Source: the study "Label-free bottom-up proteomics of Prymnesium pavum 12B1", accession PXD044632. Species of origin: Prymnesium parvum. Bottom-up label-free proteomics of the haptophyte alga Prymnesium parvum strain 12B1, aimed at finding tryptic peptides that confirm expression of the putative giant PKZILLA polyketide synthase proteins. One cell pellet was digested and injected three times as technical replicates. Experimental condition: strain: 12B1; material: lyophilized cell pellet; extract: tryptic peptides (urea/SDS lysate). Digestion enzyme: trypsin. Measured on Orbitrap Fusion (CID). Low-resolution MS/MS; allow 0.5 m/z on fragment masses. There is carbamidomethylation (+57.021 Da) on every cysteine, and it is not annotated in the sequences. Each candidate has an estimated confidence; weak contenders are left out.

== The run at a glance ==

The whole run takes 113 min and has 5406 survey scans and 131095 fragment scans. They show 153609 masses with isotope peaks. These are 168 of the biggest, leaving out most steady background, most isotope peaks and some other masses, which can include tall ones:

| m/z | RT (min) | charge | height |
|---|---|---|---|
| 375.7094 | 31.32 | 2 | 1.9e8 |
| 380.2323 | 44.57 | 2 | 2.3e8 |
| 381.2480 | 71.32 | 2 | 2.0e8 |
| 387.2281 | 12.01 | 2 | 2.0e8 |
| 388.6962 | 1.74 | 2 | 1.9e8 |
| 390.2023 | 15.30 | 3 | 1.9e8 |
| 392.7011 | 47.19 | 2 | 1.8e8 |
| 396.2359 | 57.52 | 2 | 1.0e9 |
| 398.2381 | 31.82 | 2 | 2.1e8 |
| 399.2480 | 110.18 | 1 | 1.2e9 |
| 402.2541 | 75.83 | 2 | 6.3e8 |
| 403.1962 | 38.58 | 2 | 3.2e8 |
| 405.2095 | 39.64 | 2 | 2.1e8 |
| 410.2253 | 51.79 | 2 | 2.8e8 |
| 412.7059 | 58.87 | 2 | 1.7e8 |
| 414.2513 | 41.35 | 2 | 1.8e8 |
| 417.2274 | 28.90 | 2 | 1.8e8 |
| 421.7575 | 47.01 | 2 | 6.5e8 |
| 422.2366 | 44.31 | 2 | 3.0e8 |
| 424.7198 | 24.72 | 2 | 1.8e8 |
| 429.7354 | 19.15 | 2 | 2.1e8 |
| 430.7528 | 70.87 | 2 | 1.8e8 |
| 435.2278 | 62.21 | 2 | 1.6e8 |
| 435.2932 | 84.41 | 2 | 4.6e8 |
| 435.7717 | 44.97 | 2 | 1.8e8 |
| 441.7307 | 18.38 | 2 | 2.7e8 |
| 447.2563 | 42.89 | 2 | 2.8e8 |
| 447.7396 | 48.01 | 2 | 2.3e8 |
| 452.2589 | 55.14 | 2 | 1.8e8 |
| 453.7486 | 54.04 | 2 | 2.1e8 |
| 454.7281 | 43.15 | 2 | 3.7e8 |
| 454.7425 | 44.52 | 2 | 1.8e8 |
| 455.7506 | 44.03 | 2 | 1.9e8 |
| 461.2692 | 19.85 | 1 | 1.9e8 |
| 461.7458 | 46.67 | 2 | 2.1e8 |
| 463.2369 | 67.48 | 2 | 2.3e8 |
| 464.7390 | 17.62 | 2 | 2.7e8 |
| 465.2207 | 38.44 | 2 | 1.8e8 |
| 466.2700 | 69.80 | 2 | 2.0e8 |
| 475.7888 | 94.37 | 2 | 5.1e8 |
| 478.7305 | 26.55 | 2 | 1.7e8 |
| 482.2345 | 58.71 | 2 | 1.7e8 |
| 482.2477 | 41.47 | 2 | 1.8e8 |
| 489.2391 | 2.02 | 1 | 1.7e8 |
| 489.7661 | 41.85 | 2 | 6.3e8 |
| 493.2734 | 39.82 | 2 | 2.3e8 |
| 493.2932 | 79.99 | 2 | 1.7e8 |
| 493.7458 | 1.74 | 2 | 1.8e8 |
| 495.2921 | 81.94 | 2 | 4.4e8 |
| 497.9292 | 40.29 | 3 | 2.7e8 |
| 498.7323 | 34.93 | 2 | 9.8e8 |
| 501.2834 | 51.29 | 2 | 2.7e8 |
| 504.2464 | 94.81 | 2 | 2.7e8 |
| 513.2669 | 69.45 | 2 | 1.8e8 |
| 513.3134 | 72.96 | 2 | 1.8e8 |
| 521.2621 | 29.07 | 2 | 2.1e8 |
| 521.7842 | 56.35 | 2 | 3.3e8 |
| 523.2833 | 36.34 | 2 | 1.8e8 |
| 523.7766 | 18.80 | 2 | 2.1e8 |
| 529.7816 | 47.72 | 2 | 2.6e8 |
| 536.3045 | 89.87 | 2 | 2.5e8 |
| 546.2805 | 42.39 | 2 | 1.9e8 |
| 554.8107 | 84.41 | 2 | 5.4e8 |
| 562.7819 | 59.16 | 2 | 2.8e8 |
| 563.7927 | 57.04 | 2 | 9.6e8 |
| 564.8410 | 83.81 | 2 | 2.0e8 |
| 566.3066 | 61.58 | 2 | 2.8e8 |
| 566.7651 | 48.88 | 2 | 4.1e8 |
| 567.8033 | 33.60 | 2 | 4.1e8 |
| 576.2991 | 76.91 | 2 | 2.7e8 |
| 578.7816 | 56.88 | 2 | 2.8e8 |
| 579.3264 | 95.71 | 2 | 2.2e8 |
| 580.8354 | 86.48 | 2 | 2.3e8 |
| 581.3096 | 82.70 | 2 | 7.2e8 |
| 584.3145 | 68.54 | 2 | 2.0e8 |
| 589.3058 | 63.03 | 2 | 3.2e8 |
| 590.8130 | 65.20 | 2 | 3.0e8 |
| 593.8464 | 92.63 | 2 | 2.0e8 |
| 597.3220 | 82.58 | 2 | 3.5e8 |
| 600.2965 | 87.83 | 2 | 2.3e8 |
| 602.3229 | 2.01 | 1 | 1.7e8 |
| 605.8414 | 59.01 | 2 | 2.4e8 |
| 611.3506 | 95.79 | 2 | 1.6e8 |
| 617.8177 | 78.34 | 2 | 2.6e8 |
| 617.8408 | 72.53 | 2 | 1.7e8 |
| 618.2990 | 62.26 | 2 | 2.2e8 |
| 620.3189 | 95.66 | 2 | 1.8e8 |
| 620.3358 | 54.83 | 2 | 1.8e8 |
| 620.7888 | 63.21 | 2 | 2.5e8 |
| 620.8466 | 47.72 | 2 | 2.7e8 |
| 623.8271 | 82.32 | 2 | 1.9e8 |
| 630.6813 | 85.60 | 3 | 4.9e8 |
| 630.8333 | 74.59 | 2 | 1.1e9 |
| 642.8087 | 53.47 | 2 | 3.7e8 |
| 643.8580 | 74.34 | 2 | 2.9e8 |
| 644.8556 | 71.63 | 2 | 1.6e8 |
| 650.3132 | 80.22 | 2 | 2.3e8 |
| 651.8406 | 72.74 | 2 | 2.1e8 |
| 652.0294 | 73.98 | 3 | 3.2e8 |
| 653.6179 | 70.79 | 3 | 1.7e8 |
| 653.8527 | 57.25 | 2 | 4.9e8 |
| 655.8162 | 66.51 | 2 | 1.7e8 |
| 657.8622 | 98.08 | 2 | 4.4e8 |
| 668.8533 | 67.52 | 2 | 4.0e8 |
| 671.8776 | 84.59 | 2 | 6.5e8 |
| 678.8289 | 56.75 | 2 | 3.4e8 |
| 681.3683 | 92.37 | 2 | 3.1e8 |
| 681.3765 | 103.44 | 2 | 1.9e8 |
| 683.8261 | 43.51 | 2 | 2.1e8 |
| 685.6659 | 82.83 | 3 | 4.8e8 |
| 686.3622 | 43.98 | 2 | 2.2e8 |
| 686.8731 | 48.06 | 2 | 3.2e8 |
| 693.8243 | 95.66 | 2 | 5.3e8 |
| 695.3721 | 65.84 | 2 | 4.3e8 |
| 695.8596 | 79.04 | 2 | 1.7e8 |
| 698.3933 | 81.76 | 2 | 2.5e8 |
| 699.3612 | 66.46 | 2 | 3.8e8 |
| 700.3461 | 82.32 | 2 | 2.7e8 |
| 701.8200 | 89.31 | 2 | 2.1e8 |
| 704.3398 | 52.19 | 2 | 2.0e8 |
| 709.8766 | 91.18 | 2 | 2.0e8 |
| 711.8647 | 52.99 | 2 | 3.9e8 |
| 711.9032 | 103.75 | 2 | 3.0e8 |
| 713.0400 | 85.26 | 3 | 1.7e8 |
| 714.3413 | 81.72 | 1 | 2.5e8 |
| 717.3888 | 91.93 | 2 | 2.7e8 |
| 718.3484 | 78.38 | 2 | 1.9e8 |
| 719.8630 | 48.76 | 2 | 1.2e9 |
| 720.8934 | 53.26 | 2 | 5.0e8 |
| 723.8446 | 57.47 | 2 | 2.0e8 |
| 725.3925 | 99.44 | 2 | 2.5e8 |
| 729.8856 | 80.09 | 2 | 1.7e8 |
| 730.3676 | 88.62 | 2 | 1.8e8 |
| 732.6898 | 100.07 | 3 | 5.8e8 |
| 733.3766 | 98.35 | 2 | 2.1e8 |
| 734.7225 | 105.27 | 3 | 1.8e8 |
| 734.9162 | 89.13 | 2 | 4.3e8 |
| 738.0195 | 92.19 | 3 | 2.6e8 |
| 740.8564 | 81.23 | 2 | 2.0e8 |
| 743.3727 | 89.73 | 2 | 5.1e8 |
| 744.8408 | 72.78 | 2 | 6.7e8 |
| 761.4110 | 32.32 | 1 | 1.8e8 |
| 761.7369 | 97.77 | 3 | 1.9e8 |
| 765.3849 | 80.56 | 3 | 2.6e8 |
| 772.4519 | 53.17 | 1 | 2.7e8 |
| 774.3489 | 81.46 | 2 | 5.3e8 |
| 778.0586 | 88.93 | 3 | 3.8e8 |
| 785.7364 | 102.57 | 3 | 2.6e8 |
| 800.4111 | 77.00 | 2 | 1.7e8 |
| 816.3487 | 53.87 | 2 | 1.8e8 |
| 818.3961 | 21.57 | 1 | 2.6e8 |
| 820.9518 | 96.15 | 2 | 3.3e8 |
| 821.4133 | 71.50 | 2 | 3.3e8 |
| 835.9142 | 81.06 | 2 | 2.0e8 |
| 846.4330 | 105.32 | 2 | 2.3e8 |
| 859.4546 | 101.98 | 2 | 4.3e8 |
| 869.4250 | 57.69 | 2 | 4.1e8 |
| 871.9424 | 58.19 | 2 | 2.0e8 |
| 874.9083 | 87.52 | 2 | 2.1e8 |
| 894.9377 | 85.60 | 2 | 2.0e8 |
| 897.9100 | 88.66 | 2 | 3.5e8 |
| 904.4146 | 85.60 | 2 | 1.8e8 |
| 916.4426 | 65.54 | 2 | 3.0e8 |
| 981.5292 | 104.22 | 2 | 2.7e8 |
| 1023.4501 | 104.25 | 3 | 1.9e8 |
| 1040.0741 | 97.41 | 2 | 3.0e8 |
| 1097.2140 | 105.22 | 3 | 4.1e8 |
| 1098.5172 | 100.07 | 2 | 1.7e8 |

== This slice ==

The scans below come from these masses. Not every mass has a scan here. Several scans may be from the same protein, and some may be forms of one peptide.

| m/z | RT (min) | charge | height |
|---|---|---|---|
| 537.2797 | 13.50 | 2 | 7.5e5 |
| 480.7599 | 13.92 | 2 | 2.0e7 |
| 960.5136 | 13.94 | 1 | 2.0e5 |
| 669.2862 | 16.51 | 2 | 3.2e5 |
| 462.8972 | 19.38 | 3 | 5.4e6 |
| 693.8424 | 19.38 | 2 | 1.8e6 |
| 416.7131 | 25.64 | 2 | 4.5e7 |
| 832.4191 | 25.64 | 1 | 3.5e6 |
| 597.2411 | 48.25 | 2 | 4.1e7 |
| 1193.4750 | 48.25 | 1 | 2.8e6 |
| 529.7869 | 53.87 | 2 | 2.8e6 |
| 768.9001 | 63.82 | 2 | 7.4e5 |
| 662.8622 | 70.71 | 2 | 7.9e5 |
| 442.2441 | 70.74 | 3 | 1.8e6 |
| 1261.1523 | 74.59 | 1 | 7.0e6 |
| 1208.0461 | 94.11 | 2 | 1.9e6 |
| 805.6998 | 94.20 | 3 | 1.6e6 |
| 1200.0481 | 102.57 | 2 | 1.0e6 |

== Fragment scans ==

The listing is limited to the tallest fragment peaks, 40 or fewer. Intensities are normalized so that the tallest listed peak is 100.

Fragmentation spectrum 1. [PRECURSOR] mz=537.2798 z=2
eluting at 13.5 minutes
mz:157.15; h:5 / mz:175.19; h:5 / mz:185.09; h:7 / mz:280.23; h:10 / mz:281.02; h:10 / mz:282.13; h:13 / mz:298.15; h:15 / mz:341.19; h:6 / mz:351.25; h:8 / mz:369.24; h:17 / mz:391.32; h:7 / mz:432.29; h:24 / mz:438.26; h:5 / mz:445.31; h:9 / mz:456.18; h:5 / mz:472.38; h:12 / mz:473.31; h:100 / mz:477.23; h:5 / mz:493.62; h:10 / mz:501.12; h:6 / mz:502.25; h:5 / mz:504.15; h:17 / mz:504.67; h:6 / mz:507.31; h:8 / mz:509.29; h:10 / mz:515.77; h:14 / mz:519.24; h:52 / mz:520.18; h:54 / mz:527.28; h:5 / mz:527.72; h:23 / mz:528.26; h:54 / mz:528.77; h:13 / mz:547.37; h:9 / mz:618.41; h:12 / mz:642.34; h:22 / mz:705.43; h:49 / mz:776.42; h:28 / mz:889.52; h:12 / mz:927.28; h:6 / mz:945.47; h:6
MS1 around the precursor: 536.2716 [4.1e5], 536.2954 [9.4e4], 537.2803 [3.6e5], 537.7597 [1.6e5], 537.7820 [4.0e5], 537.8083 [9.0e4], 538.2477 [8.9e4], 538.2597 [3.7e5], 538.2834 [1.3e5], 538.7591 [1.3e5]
Matched peaks: {"y3": 432.29, "y4": 547.37, "y5": 618.41, "y6": 705.43, "y7": 776.42, "y8": 889.52, "y8^2": 445.31, "b2": 185.09, "b3": 298.15, "b4": 369.24, "b5": 456.18, "b6": 527.28, "b7": 642.34, "b3-H2O": 280.23, "b4-H2O": 351.25, "b5-H2O": 438.26, "b6-H2O": 509.29, "a2": 157.15, "a4": 341.19, "p-H2O^2": 528.26}
Candidates:
1) SPLASADREK, 99%
Protein: Piwi domain-containing protein (AB1Y20_012159, A0AB34IMP5)

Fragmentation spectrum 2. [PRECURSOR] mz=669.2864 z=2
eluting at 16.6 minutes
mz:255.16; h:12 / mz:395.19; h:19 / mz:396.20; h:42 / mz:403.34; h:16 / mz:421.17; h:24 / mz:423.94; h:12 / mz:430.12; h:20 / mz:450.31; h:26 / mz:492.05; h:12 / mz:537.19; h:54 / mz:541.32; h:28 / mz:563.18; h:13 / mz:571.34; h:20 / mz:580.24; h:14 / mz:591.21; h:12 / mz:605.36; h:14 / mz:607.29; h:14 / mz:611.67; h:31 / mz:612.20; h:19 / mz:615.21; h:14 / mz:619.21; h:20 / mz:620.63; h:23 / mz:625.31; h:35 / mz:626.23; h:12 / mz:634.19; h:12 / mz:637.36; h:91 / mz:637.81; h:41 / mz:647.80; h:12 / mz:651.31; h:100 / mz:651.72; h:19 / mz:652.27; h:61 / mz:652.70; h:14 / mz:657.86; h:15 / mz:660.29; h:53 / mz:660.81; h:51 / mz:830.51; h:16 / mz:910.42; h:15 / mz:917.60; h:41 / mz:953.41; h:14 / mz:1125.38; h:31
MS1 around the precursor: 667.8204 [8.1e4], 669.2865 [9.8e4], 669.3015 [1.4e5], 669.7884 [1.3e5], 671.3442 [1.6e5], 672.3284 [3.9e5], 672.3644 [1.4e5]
Matched peaks: {"y5": 580.24, "y7": 830.51, "y8": 917.60, "y11^2": 611.67, "b4": 421.17, "b4-H2O": 403.34, "p-H2O^2": 660.29}
Candidates:
1) DSSMSSYM[Oxidation]ASKK, 90%
Protein: Histidine kinase/HSP90-like ATPase domain-containing protein (AB1Y20_015933, A0AB34K262)

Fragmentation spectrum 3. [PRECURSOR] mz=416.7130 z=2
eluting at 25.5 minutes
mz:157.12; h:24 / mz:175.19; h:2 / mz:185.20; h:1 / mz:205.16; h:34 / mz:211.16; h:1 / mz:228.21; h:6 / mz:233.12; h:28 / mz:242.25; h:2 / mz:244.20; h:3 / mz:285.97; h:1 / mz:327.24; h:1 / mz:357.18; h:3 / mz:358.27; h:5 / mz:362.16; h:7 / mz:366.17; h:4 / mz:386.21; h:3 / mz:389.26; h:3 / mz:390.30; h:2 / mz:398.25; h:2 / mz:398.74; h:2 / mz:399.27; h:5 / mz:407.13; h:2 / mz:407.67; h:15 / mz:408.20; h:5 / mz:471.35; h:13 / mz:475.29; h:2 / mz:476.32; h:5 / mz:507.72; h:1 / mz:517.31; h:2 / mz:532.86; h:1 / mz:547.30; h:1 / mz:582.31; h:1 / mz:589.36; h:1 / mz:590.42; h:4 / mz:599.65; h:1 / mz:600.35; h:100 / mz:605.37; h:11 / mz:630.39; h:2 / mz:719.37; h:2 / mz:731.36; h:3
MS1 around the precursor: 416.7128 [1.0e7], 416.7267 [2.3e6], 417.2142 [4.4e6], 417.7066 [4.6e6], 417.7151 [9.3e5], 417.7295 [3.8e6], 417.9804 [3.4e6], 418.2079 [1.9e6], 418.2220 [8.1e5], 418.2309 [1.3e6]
Matched peaks: {"y2": 244.20, "y3": 358.27, "y4": 471.35, "y5": 600.35, "y6": 731.36, "y6^2": 366.17, "b2": 233.12, "b3": 362.16, "b4": 475.29, "y6-H2O^2": 357.18, "a2": 205.16, "p-H2O^2": 407.67}
Candidates:
1) TMEINPK, 99%
Protein: Histidine kinase/HSP90-like ATPase domain-containing protein (AB1Y20_015933, A0AB34K262)

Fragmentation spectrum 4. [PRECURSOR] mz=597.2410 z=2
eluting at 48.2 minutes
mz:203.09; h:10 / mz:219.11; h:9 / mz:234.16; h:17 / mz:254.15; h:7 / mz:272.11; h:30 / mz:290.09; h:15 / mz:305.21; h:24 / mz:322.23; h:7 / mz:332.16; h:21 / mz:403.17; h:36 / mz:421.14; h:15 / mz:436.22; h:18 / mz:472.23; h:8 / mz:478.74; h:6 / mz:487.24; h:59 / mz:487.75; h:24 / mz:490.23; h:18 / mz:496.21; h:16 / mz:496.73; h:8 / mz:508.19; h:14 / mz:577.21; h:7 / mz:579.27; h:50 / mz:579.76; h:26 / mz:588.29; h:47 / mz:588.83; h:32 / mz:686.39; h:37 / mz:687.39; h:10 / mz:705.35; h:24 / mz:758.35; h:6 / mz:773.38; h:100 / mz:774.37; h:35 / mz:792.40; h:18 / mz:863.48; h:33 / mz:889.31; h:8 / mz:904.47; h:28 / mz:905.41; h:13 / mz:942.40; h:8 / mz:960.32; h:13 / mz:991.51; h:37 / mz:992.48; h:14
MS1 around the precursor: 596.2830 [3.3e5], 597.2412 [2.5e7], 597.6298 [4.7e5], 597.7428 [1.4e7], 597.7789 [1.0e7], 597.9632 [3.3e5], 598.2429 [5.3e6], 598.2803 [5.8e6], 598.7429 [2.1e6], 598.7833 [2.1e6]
Against scan 2, the neutral mass is about 144.09 Da lighter. Shared peaks include scan 2's b4. Moved by the same mass: that scan's y5 to 436.22 (y4 here), y7 to 686.39 (y6 here), y8 to 773.38 (y7 here).
Matched peaks: {"y2": 234.16, "y3": 305.21, "y4": 436.22, "y6": 686.39, "y7": 773.38, "y8": 904.47, "y9": 991.51, "y9^2": 496.21, "b2": 203.09, "b3": 290.09, "b4": 421.14, "b5": 508.19, "b7": 758.35, "b8": 889.31, "b9": 960.32, "b3-H2O": 272.11, "b4-H2O": 403.17, "b5-H2O": 490.23, "b6-H2O": 577.21, "b9-H2O": 942.40, "p-H2O^2": 588.29, "y6 13C": 687.39, "y7 13C": 774.37, "y8 13C": 905.41, "y9 13C": 992.48}
Candidates:
1) DSSMSSYMASK, 99%
Protein: Histidine kinase/HSP90-like ATPase domain-containing protein (AB1Y20_015933, A0AB34K262)

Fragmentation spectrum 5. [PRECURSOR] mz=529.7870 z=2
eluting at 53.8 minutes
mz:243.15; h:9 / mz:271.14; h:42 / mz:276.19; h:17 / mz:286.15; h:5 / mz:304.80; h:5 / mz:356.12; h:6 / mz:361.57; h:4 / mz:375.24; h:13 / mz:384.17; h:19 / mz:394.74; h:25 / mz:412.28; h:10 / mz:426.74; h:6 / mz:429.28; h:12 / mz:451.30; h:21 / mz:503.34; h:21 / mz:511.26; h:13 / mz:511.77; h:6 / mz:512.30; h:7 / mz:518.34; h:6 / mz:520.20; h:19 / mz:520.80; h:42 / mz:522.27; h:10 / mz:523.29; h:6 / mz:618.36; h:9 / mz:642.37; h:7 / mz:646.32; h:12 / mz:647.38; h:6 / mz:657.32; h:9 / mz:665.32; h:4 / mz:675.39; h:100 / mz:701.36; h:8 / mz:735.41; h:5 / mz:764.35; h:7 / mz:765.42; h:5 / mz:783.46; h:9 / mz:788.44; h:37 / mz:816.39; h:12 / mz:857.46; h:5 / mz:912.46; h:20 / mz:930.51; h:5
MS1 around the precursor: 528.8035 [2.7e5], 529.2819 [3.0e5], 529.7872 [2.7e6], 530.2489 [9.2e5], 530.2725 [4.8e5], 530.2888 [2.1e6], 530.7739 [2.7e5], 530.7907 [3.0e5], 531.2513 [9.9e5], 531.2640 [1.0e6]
Matched peaks: {"y2": 276.19, "y3": 375.24, "y4": 503.34, "y5": 618.36, "y6": 675.39, "y7": 788.44, "y7^2": 394.74, "y8^2": 451.30, "b2": 271.14, "b3": 384.17, "b7": 783.46, "b8": 912.46, "y6-H2O": 657.32, "a2": 243.15, "a3": 356.12, "p-H2O^2": 520.80}
Candidates:
1) [Formyl]-EILGDKVEK, 85%
Protein: Histidine kinase/HSP90-like ATPase domain-containing protein (AB1Y20_015933, A0AB34K262)

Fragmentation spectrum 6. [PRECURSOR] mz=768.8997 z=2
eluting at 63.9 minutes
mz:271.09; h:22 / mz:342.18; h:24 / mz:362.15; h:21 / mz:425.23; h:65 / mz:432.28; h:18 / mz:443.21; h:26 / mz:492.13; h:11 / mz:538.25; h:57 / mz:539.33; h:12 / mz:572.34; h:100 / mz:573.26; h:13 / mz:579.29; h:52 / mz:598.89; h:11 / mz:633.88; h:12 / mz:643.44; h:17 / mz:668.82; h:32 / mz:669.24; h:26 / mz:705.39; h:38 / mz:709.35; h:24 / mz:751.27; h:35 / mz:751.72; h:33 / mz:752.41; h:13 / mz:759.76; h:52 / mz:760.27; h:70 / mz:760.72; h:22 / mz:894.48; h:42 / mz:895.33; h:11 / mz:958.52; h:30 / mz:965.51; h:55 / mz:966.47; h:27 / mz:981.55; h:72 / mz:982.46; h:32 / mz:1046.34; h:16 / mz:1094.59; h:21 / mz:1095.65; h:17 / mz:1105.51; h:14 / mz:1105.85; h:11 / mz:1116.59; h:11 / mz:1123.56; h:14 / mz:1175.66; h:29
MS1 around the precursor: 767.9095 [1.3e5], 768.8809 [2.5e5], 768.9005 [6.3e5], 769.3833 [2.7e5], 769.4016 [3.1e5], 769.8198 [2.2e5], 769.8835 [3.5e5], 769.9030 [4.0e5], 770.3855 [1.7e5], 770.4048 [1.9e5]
Matched peaks: nothing assigned
Candidates: no confident match

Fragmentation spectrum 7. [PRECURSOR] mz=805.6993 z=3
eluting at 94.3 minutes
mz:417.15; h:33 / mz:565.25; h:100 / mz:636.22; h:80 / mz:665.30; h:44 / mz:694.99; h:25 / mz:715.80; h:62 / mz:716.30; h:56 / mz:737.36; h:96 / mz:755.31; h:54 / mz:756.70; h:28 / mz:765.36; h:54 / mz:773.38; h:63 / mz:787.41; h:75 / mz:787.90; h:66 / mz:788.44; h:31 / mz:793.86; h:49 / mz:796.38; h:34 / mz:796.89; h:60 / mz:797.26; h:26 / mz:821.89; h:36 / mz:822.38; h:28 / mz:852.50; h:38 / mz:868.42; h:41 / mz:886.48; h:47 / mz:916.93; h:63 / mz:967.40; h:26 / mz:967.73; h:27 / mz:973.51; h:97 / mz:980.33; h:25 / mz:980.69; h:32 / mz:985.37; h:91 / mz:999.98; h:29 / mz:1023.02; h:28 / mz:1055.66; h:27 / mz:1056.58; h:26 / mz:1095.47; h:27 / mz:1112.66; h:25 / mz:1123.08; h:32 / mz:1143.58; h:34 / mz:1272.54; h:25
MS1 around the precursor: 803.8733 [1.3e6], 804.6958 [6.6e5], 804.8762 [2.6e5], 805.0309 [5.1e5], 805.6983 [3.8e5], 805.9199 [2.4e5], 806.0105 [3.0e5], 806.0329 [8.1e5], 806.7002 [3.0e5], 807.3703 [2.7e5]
Matched peaks: {"y4": 565.25, "y5": 636.22, "y6": 737.36, "y8": 980.33, "y11^2": 665.30, "y12^2": 715.80, "y13^2": 765.36, "y14^2": 821.89, "y17^2": 999.98, "b4": 417.15, "b7": 773.38, "b8": 886.48, "b9": 985.37, "b7-H2O": 755.31, "b8-H2O": 868.42, "b17-H2O^2": 916.93, "y13-H2O^2 or y13-NH3^2": 756.70, "y9 or b11": 1143.58, "y10 or b12": 1272.54}
Candidates:
1) ISESPCVLVTGEYGWTANM[Oxidation]ER, 99%
Protein: Histidine kinase/HSP90-like ATPase domain-containing protein (AB1Y20_015933, A0AB34K262)

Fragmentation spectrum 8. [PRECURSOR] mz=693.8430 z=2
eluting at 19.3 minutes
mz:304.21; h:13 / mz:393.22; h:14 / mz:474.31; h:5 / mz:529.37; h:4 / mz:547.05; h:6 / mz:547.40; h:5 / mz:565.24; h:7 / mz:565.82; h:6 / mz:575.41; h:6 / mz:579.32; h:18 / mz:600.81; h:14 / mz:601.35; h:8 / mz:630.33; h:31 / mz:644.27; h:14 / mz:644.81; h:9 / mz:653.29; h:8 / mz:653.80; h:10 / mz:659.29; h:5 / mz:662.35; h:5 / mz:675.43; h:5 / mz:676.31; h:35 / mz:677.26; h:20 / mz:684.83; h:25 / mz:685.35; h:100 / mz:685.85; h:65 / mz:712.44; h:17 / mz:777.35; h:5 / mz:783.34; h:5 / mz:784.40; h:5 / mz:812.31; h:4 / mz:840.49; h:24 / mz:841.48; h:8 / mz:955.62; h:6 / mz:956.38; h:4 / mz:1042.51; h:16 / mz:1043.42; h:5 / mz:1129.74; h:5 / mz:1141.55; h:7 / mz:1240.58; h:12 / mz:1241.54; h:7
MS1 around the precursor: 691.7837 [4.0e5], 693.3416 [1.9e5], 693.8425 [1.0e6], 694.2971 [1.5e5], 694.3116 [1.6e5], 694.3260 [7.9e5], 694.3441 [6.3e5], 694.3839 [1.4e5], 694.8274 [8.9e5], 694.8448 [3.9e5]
Matched peaks: {"y4": 474.31, "y5": 575.41, "y6": 712.44, "y7": 783.34, "y8": 840.49, "y9": 955.62, "y11^2": 565.24, "y12^2": 600.81, "y13^2": 644.27, "b6": 547.40, "b8": 675.43, "b9": 812.31, "b12": 1141.55, "b13": 1240.58, "b6-H2O": 529.37, "a9": 784.40, "y10 or b11": 1042.51, "p-H2O^2": 684.83, "y8 13C": 841.48, "b13 13C": 1241.54}
Candidates:
1) VSASSDGAHTEVVK, 99%
Protein: Piwi domain-containing protein (AB1Y20_012159, A0AB34IMP5)

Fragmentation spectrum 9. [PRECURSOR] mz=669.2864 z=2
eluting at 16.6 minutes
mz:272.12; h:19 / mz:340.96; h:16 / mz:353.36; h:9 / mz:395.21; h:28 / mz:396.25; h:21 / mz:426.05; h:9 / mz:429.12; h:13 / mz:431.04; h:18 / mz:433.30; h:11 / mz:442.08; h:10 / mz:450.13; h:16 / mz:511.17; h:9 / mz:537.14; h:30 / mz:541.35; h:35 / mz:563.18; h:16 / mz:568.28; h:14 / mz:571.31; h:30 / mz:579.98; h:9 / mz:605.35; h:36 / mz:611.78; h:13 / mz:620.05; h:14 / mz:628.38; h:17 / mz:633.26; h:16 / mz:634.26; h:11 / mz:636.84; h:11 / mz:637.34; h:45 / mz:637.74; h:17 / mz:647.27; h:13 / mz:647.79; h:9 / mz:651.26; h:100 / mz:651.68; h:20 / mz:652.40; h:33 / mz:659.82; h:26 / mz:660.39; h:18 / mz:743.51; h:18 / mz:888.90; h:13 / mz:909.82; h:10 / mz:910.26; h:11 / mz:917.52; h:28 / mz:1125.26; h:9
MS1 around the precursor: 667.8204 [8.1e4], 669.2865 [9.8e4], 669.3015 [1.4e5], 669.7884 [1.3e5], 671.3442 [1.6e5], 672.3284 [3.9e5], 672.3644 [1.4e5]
Matched peaks: {"y4": 433.30, "y6": 743.51, "y8": 917.52, "y10^2": 568.28, "y11^2": 611.78, "b3-H2O": 272.12, "p-H2O^2": 660.39}
Candidates:
1) DSSMSSYM[Oxidation]ASKK, 99%
Protein: Histidine kinase/HSP90-like ATPase domain-containing protein (AB1Y20_015933, A0AB34K262)

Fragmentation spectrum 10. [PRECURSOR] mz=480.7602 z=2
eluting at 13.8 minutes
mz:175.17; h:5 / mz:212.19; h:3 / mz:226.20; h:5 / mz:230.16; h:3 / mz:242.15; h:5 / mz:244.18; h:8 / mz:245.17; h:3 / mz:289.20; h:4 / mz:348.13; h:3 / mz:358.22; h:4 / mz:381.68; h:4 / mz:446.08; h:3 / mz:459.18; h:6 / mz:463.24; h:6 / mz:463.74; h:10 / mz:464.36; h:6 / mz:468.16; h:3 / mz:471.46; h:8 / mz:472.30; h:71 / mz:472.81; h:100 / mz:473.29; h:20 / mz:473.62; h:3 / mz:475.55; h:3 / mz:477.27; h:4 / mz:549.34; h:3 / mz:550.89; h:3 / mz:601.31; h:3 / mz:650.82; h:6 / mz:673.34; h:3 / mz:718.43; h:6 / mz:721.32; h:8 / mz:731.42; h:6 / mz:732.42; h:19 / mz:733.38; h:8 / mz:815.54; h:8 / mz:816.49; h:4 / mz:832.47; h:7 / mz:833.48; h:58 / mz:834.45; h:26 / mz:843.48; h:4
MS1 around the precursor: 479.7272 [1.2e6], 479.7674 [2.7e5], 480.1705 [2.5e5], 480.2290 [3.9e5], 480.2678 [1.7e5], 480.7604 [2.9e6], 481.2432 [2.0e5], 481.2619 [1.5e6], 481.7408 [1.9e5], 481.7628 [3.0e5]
Relative to scan 3, the neutral mass is about 128.09 Da heavier. Recurring here: that scan's y2, y3, y4 and y6.
Matched peaks: {"y2": 244.18, "y3": 358.22, "y4": 471.46, "y6": 731.42, "y7": 832.47, "b2": 230.16, "y2-H2O": 226.20, "y7-NH3": 815.54, "b2-H2O": 212.19, "y7-NH3 13C": 816.49}
Candidates:
1) KTMEINPK, 99%
Protein: Histidine kinase/HSP90-like ATPase domain-containing protein (AB1Y20_015933, A0AB34K262)

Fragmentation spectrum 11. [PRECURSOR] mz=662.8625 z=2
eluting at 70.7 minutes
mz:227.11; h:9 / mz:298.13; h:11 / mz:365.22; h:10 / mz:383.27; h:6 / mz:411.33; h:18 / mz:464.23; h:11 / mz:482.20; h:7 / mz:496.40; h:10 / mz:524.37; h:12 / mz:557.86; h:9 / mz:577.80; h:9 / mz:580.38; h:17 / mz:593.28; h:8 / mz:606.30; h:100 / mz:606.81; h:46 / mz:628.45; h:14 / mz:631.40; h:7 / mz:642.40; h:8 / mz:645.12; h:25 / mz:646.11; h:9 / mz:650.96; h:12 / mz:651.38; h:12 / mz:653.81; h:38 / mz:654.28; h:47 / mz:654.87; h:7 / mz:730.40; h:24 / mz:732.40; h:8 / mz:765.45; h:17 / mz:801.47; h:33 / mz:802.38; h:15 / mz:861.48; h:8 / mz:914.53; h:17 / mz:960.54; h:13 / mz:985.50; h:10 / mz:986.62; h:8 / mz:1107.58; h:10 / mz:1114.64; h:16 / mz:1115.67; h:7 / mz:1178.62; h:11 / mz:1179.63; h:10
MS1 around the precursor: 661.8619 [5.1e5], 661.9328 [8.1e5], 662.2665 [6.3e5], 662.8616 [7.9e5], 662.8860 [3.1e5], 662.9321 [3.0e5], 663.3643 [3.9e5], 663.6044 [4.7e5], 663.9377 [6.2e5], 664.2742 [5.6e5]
Matched peaks: {"y3": 365.22, "y4": 464.23, "y5": 593.28, "y6": 730.40, "y7": 801.47, "y8": 914.53, "y9": 985.50, "y10": 1114.64, "y10^2": 557.86, "y11^2": 606.30, "b4": 411.33, "b5": 524.37, "b7": 732.40, "b8": 861.48, "b9": 960.54, "b10": 1107.58, "b11": 1178.62, "a4": 383.27, "a5": 496.40, "p-H2O^2": 654.28, "y7 13C": 802.38, "y9 13C": 986.62, "y10 13C": 1115.67, "b11 13C": 1179.63}
Candidates:
1) IPEALAHEVFAK, 99%
Protein: a variant or close relative of Piwi domain-containing protein (AB1Y20_012159, A0AB34IMP5)

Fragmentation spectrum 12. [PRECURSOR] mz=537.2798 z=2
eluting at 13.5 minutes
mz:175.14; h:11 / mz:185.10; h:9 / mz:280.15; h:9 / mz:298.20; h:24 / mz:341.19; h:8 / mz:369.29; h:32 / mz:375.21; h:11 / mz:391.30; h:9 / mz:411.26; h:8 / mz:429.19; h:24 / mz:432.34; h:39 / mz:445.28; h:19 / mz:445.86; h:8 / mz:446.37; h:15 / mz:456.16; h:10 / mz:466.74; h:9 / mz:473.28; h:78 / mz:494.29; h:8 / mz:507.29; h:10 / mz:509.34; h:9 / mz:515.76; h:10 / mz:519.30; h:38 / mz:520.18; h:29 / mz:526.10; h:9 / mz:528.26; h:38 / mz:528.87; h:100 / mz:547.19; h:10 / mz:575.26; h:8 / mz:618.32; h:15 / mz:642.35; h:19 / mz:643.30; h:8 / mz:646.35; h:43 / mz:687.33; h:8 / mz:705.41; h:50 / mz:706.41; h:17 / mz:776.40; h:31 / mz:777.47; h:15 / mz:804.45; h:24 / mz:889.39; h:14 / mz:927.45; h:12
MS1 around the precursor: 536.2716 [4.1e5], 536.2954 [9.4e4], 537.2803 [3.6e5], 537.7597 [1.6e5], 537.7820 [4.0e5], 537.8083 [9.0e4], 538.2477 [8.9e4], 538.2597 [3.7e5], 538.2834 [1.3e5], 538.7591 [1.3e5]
The same precursor as scan 1 and at about the same time. The peaks in common include scan 1's b7, y3, y4, y5, y6, y7, y8 and y8^2.
Matched peaks: {"y3": 432.34, "y4": 547.19, "y5": 618.32, "y6": 705.41, "y7": 776.40, "y8": 889.39, "y8^2": 445.28, "b2": 185.10, "b3": 298.20, "b4": 369.29, "b5": 456.16, "b7": 642.35, "b9": 927.45, "y6-H2O": 687.33, "b3-H2O": 280.15, "b6-H2O": 509.34, "a4": 341.19, "p-H2O^2": 528.26, "b7 13C": 643.30, "y6 13C": 706.41, "y7 13C": 777.47}
Candidates:
1) SPLASADREK, 99%
Protein: Piwi domain-containing protein (AB1Y20_012159, A0AB34IMP5)

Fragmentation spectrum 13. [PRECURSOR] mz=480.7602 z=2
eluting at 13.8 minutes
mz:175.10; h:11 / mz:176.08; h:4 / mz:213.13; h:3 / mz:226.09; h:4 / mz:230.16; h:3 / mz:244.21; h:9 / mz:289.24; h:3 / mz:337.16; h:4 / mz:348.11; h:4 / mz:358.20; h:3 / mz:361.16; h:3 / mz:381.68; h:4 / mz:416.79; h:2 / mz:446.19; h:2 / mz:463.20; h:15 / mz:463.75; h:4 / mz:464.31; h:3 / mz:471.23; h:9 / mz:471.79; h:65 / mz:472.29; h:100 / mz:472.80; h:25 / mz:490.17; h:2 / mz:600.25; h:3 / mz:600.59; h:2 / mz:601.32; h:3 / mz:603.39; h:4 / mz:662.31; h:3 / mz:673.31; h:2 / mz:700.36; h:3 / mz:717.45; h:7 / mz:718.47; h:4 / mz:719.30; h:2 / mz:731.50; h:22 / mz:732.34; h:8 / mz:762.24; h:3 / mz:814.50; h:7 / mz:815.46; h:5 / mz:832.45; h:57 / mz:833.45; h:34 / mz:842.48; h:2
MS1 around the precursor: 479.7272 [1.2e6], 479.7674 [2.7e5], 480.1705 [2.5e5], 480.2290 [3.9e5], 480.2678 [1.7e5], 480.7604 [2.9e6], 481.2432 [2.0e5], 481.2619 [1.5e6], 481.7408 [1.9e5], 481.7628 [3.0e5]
The same precursor as scan 10 and at about the same time. Shared peaks include scan 10's b2, y2, y3, y4, y6 and y7.
Matched peaks: {"y2": 244.21, "y3": 358.20, "y4": 471.23, "y6": 731.50, "y7": 832.45, "y7^2": 416.79, "b2": 230.16, "b3": 361.16, "b4": 490.17, "b5": 603.39, "b6": 717.45, "b2-NH3": 213.13, "b6-NH3": 700.36, "p-H2O^2": 471.79, "b6 13C": 718.47, "y6 13C": 732.34, "y7 13C": 833.45}
Candidates:
1) KTMEINPK, 99%
Protein: Histidine kinase/HSP90-like ATPase domain-containing protein (AB1Y20_015933, A0AB34K262)

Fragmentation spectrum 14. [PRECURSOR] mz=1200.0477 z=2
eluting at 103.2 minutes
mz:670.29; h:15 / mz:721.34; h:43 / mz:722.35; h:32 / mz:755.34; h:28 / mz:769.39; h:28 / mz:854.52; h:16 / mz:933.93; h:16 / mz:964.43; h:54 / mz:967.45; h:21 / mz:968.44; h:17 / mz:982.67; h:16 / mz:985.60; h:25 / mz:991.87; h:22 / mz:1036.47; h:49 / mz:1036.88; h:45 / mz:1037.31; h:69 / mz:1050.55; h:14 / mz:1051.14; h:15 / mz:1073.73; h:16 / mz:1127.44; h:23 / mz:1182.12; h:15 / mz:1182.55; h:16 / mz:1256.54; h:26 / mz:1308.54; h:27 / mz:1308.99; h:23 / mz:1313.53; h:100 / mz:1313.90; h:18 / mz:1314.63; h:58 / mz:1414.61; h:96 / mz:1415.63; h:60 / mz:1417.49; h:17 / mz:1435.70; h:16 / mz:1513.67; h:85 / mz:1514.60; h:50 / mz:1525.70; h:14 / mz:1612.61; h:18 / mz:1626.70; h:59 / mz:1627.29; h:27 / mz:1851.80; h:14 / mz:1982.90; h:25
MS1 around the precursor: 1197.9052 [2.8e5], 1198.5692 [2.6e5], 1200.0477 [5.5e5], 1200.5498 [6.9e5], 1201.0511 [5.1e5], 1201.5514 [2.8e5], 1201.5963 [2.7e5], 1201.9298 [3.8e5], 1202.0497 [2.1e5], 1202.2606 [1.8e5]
Against scan 7, the neutral mass is about 16.00 Da lighter. The peaks in common include that scan's b9. Moved by the same mass, divided by the ion's charge: that scan's y6 to 721.34, y8 to 964.43, y17^2 to 991.87.
Matched peaks: {"y6": 721.34, "y8": 964.43, "y9": 1127.44, "y10": 1256.54, "y11": 1313.53, "y12": 1414.61, "y13": 1513.67, "y14": 1626.70, "y17": 1982.90, "y17^2": 991.87, "b9": 985.60, "b13": 1435.70, "y15-H2O^2": 854.52, "b7-H2O": 755.34, "b9-H2O": 967.45, "y12 13C": 1415.63, "y13 13C": 1514.60}
Candidates:
1) ISESPCVLVTGEYGWTANMER, 90%
Protein: Histidine kinase/HSP90-like ATPase domain-containing protein (AB1Y20_015933, A0AB34K262)

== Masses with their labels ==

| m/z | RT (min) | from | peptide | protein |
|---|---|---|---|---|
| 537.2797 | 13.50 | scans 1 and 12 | SPLASADREK | Piwi domain-containing protein (A0AB34IMP5) |
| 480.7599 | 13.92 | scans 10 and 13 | KTMEINPK | Histidine kinase/HSP90-like ATPase domain-containing protein (A0AB34K262) |
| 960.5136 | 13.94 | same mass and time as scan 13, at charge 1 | KTMEINPK | Histidine kinase/HSP90-like ATPase domain-containing protein (A0AB34K262) |
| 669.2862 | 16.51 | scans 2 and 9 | DSSMSSYM[Oxidation]ASKK | Histidine kinase/HSP90-like ATPase domain-containing protein (A0AB34K262) |
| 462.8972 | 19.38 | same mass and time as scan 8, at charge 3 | VSASSDGAHTEVVK | Piwi domain-containing protein (A0AB34IMP5) |
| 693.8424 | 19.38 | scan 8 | VSASSDGAHTEVVK | Piwi domain-containing protein (A0AB34IMP5) |
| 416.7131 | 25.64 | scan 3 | TMEINPK | Histidine kinase/HSP90-like ATPase domain-containing protein (A0AB34K262) |
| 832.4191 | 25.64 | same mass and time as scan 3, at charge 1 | TMEINPK | Histidine kinase/HSP90-like ATPase domain-containing protein (A0AB34K262) |
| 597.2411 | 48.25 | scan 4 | DSSMSSYMASK | Histidine kinase/HSP90-like ATPase domain-containing protein (A0AB34K262) |
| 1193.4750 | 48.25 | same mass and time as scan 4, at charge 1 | DSSMSSYMASK | Histidine kinase/HSP90-like ATPase domain-containing protein (A0AB34K262) |
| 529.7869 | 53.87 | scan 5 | [Formyl]-EILGDKVEK | Histidine kinase/HSP90-like ATPase domain-containing protein (A0AB34K262) |
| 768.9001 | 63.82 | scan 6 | unknown | - |
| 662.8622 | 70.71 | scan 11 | IPEALAHEVFAK | a variant or close relative of Piwi domain-containing protein (A0AB34IMP5) |
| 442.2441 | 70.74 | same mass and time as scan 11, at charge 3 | IPEALAHEVFAK | a variant or close relative of Piwi domain-containing protein (A0AB34IMP5) |
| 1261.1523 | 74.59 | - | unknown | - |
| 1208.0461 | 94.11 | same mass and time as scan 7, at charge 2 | ISESPCVLVTGEYGWTANM[Oxidation]ER | Histidine kinase/HSP90-like ATPase domain-containing protein (A0AB34K262) |
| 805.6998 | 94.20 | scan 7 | ISESPCVLVTGEYGWTANM[Oxidation]ER | Histidine kinase/HSP90-like ATPase domain-containing protein (A0AB34K262) |
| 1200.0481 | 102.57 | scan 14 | ISESPCVLVTGEYGWTANMER | Histidine kinase/HSP90-like ATPase domain-containing protein (A0AB34K262) |

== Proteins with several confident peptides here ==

- Scans 1, 8, 11 and 12: 3 peptides of Piwi domain-containing protein (AB1Y20_012159, A0AB34IMP5) or of its close relatives.
- Scans 2, 3, 4, 5, 7, 9, 10, 13 and 14: 6 peptides of Histidine kinase/HSP90-like ATPase domain-containing protein (AB1Y20_015933, A0AB34K262). These scans cover residues 567-575, 582-602 and 611-629 of its 717 residues.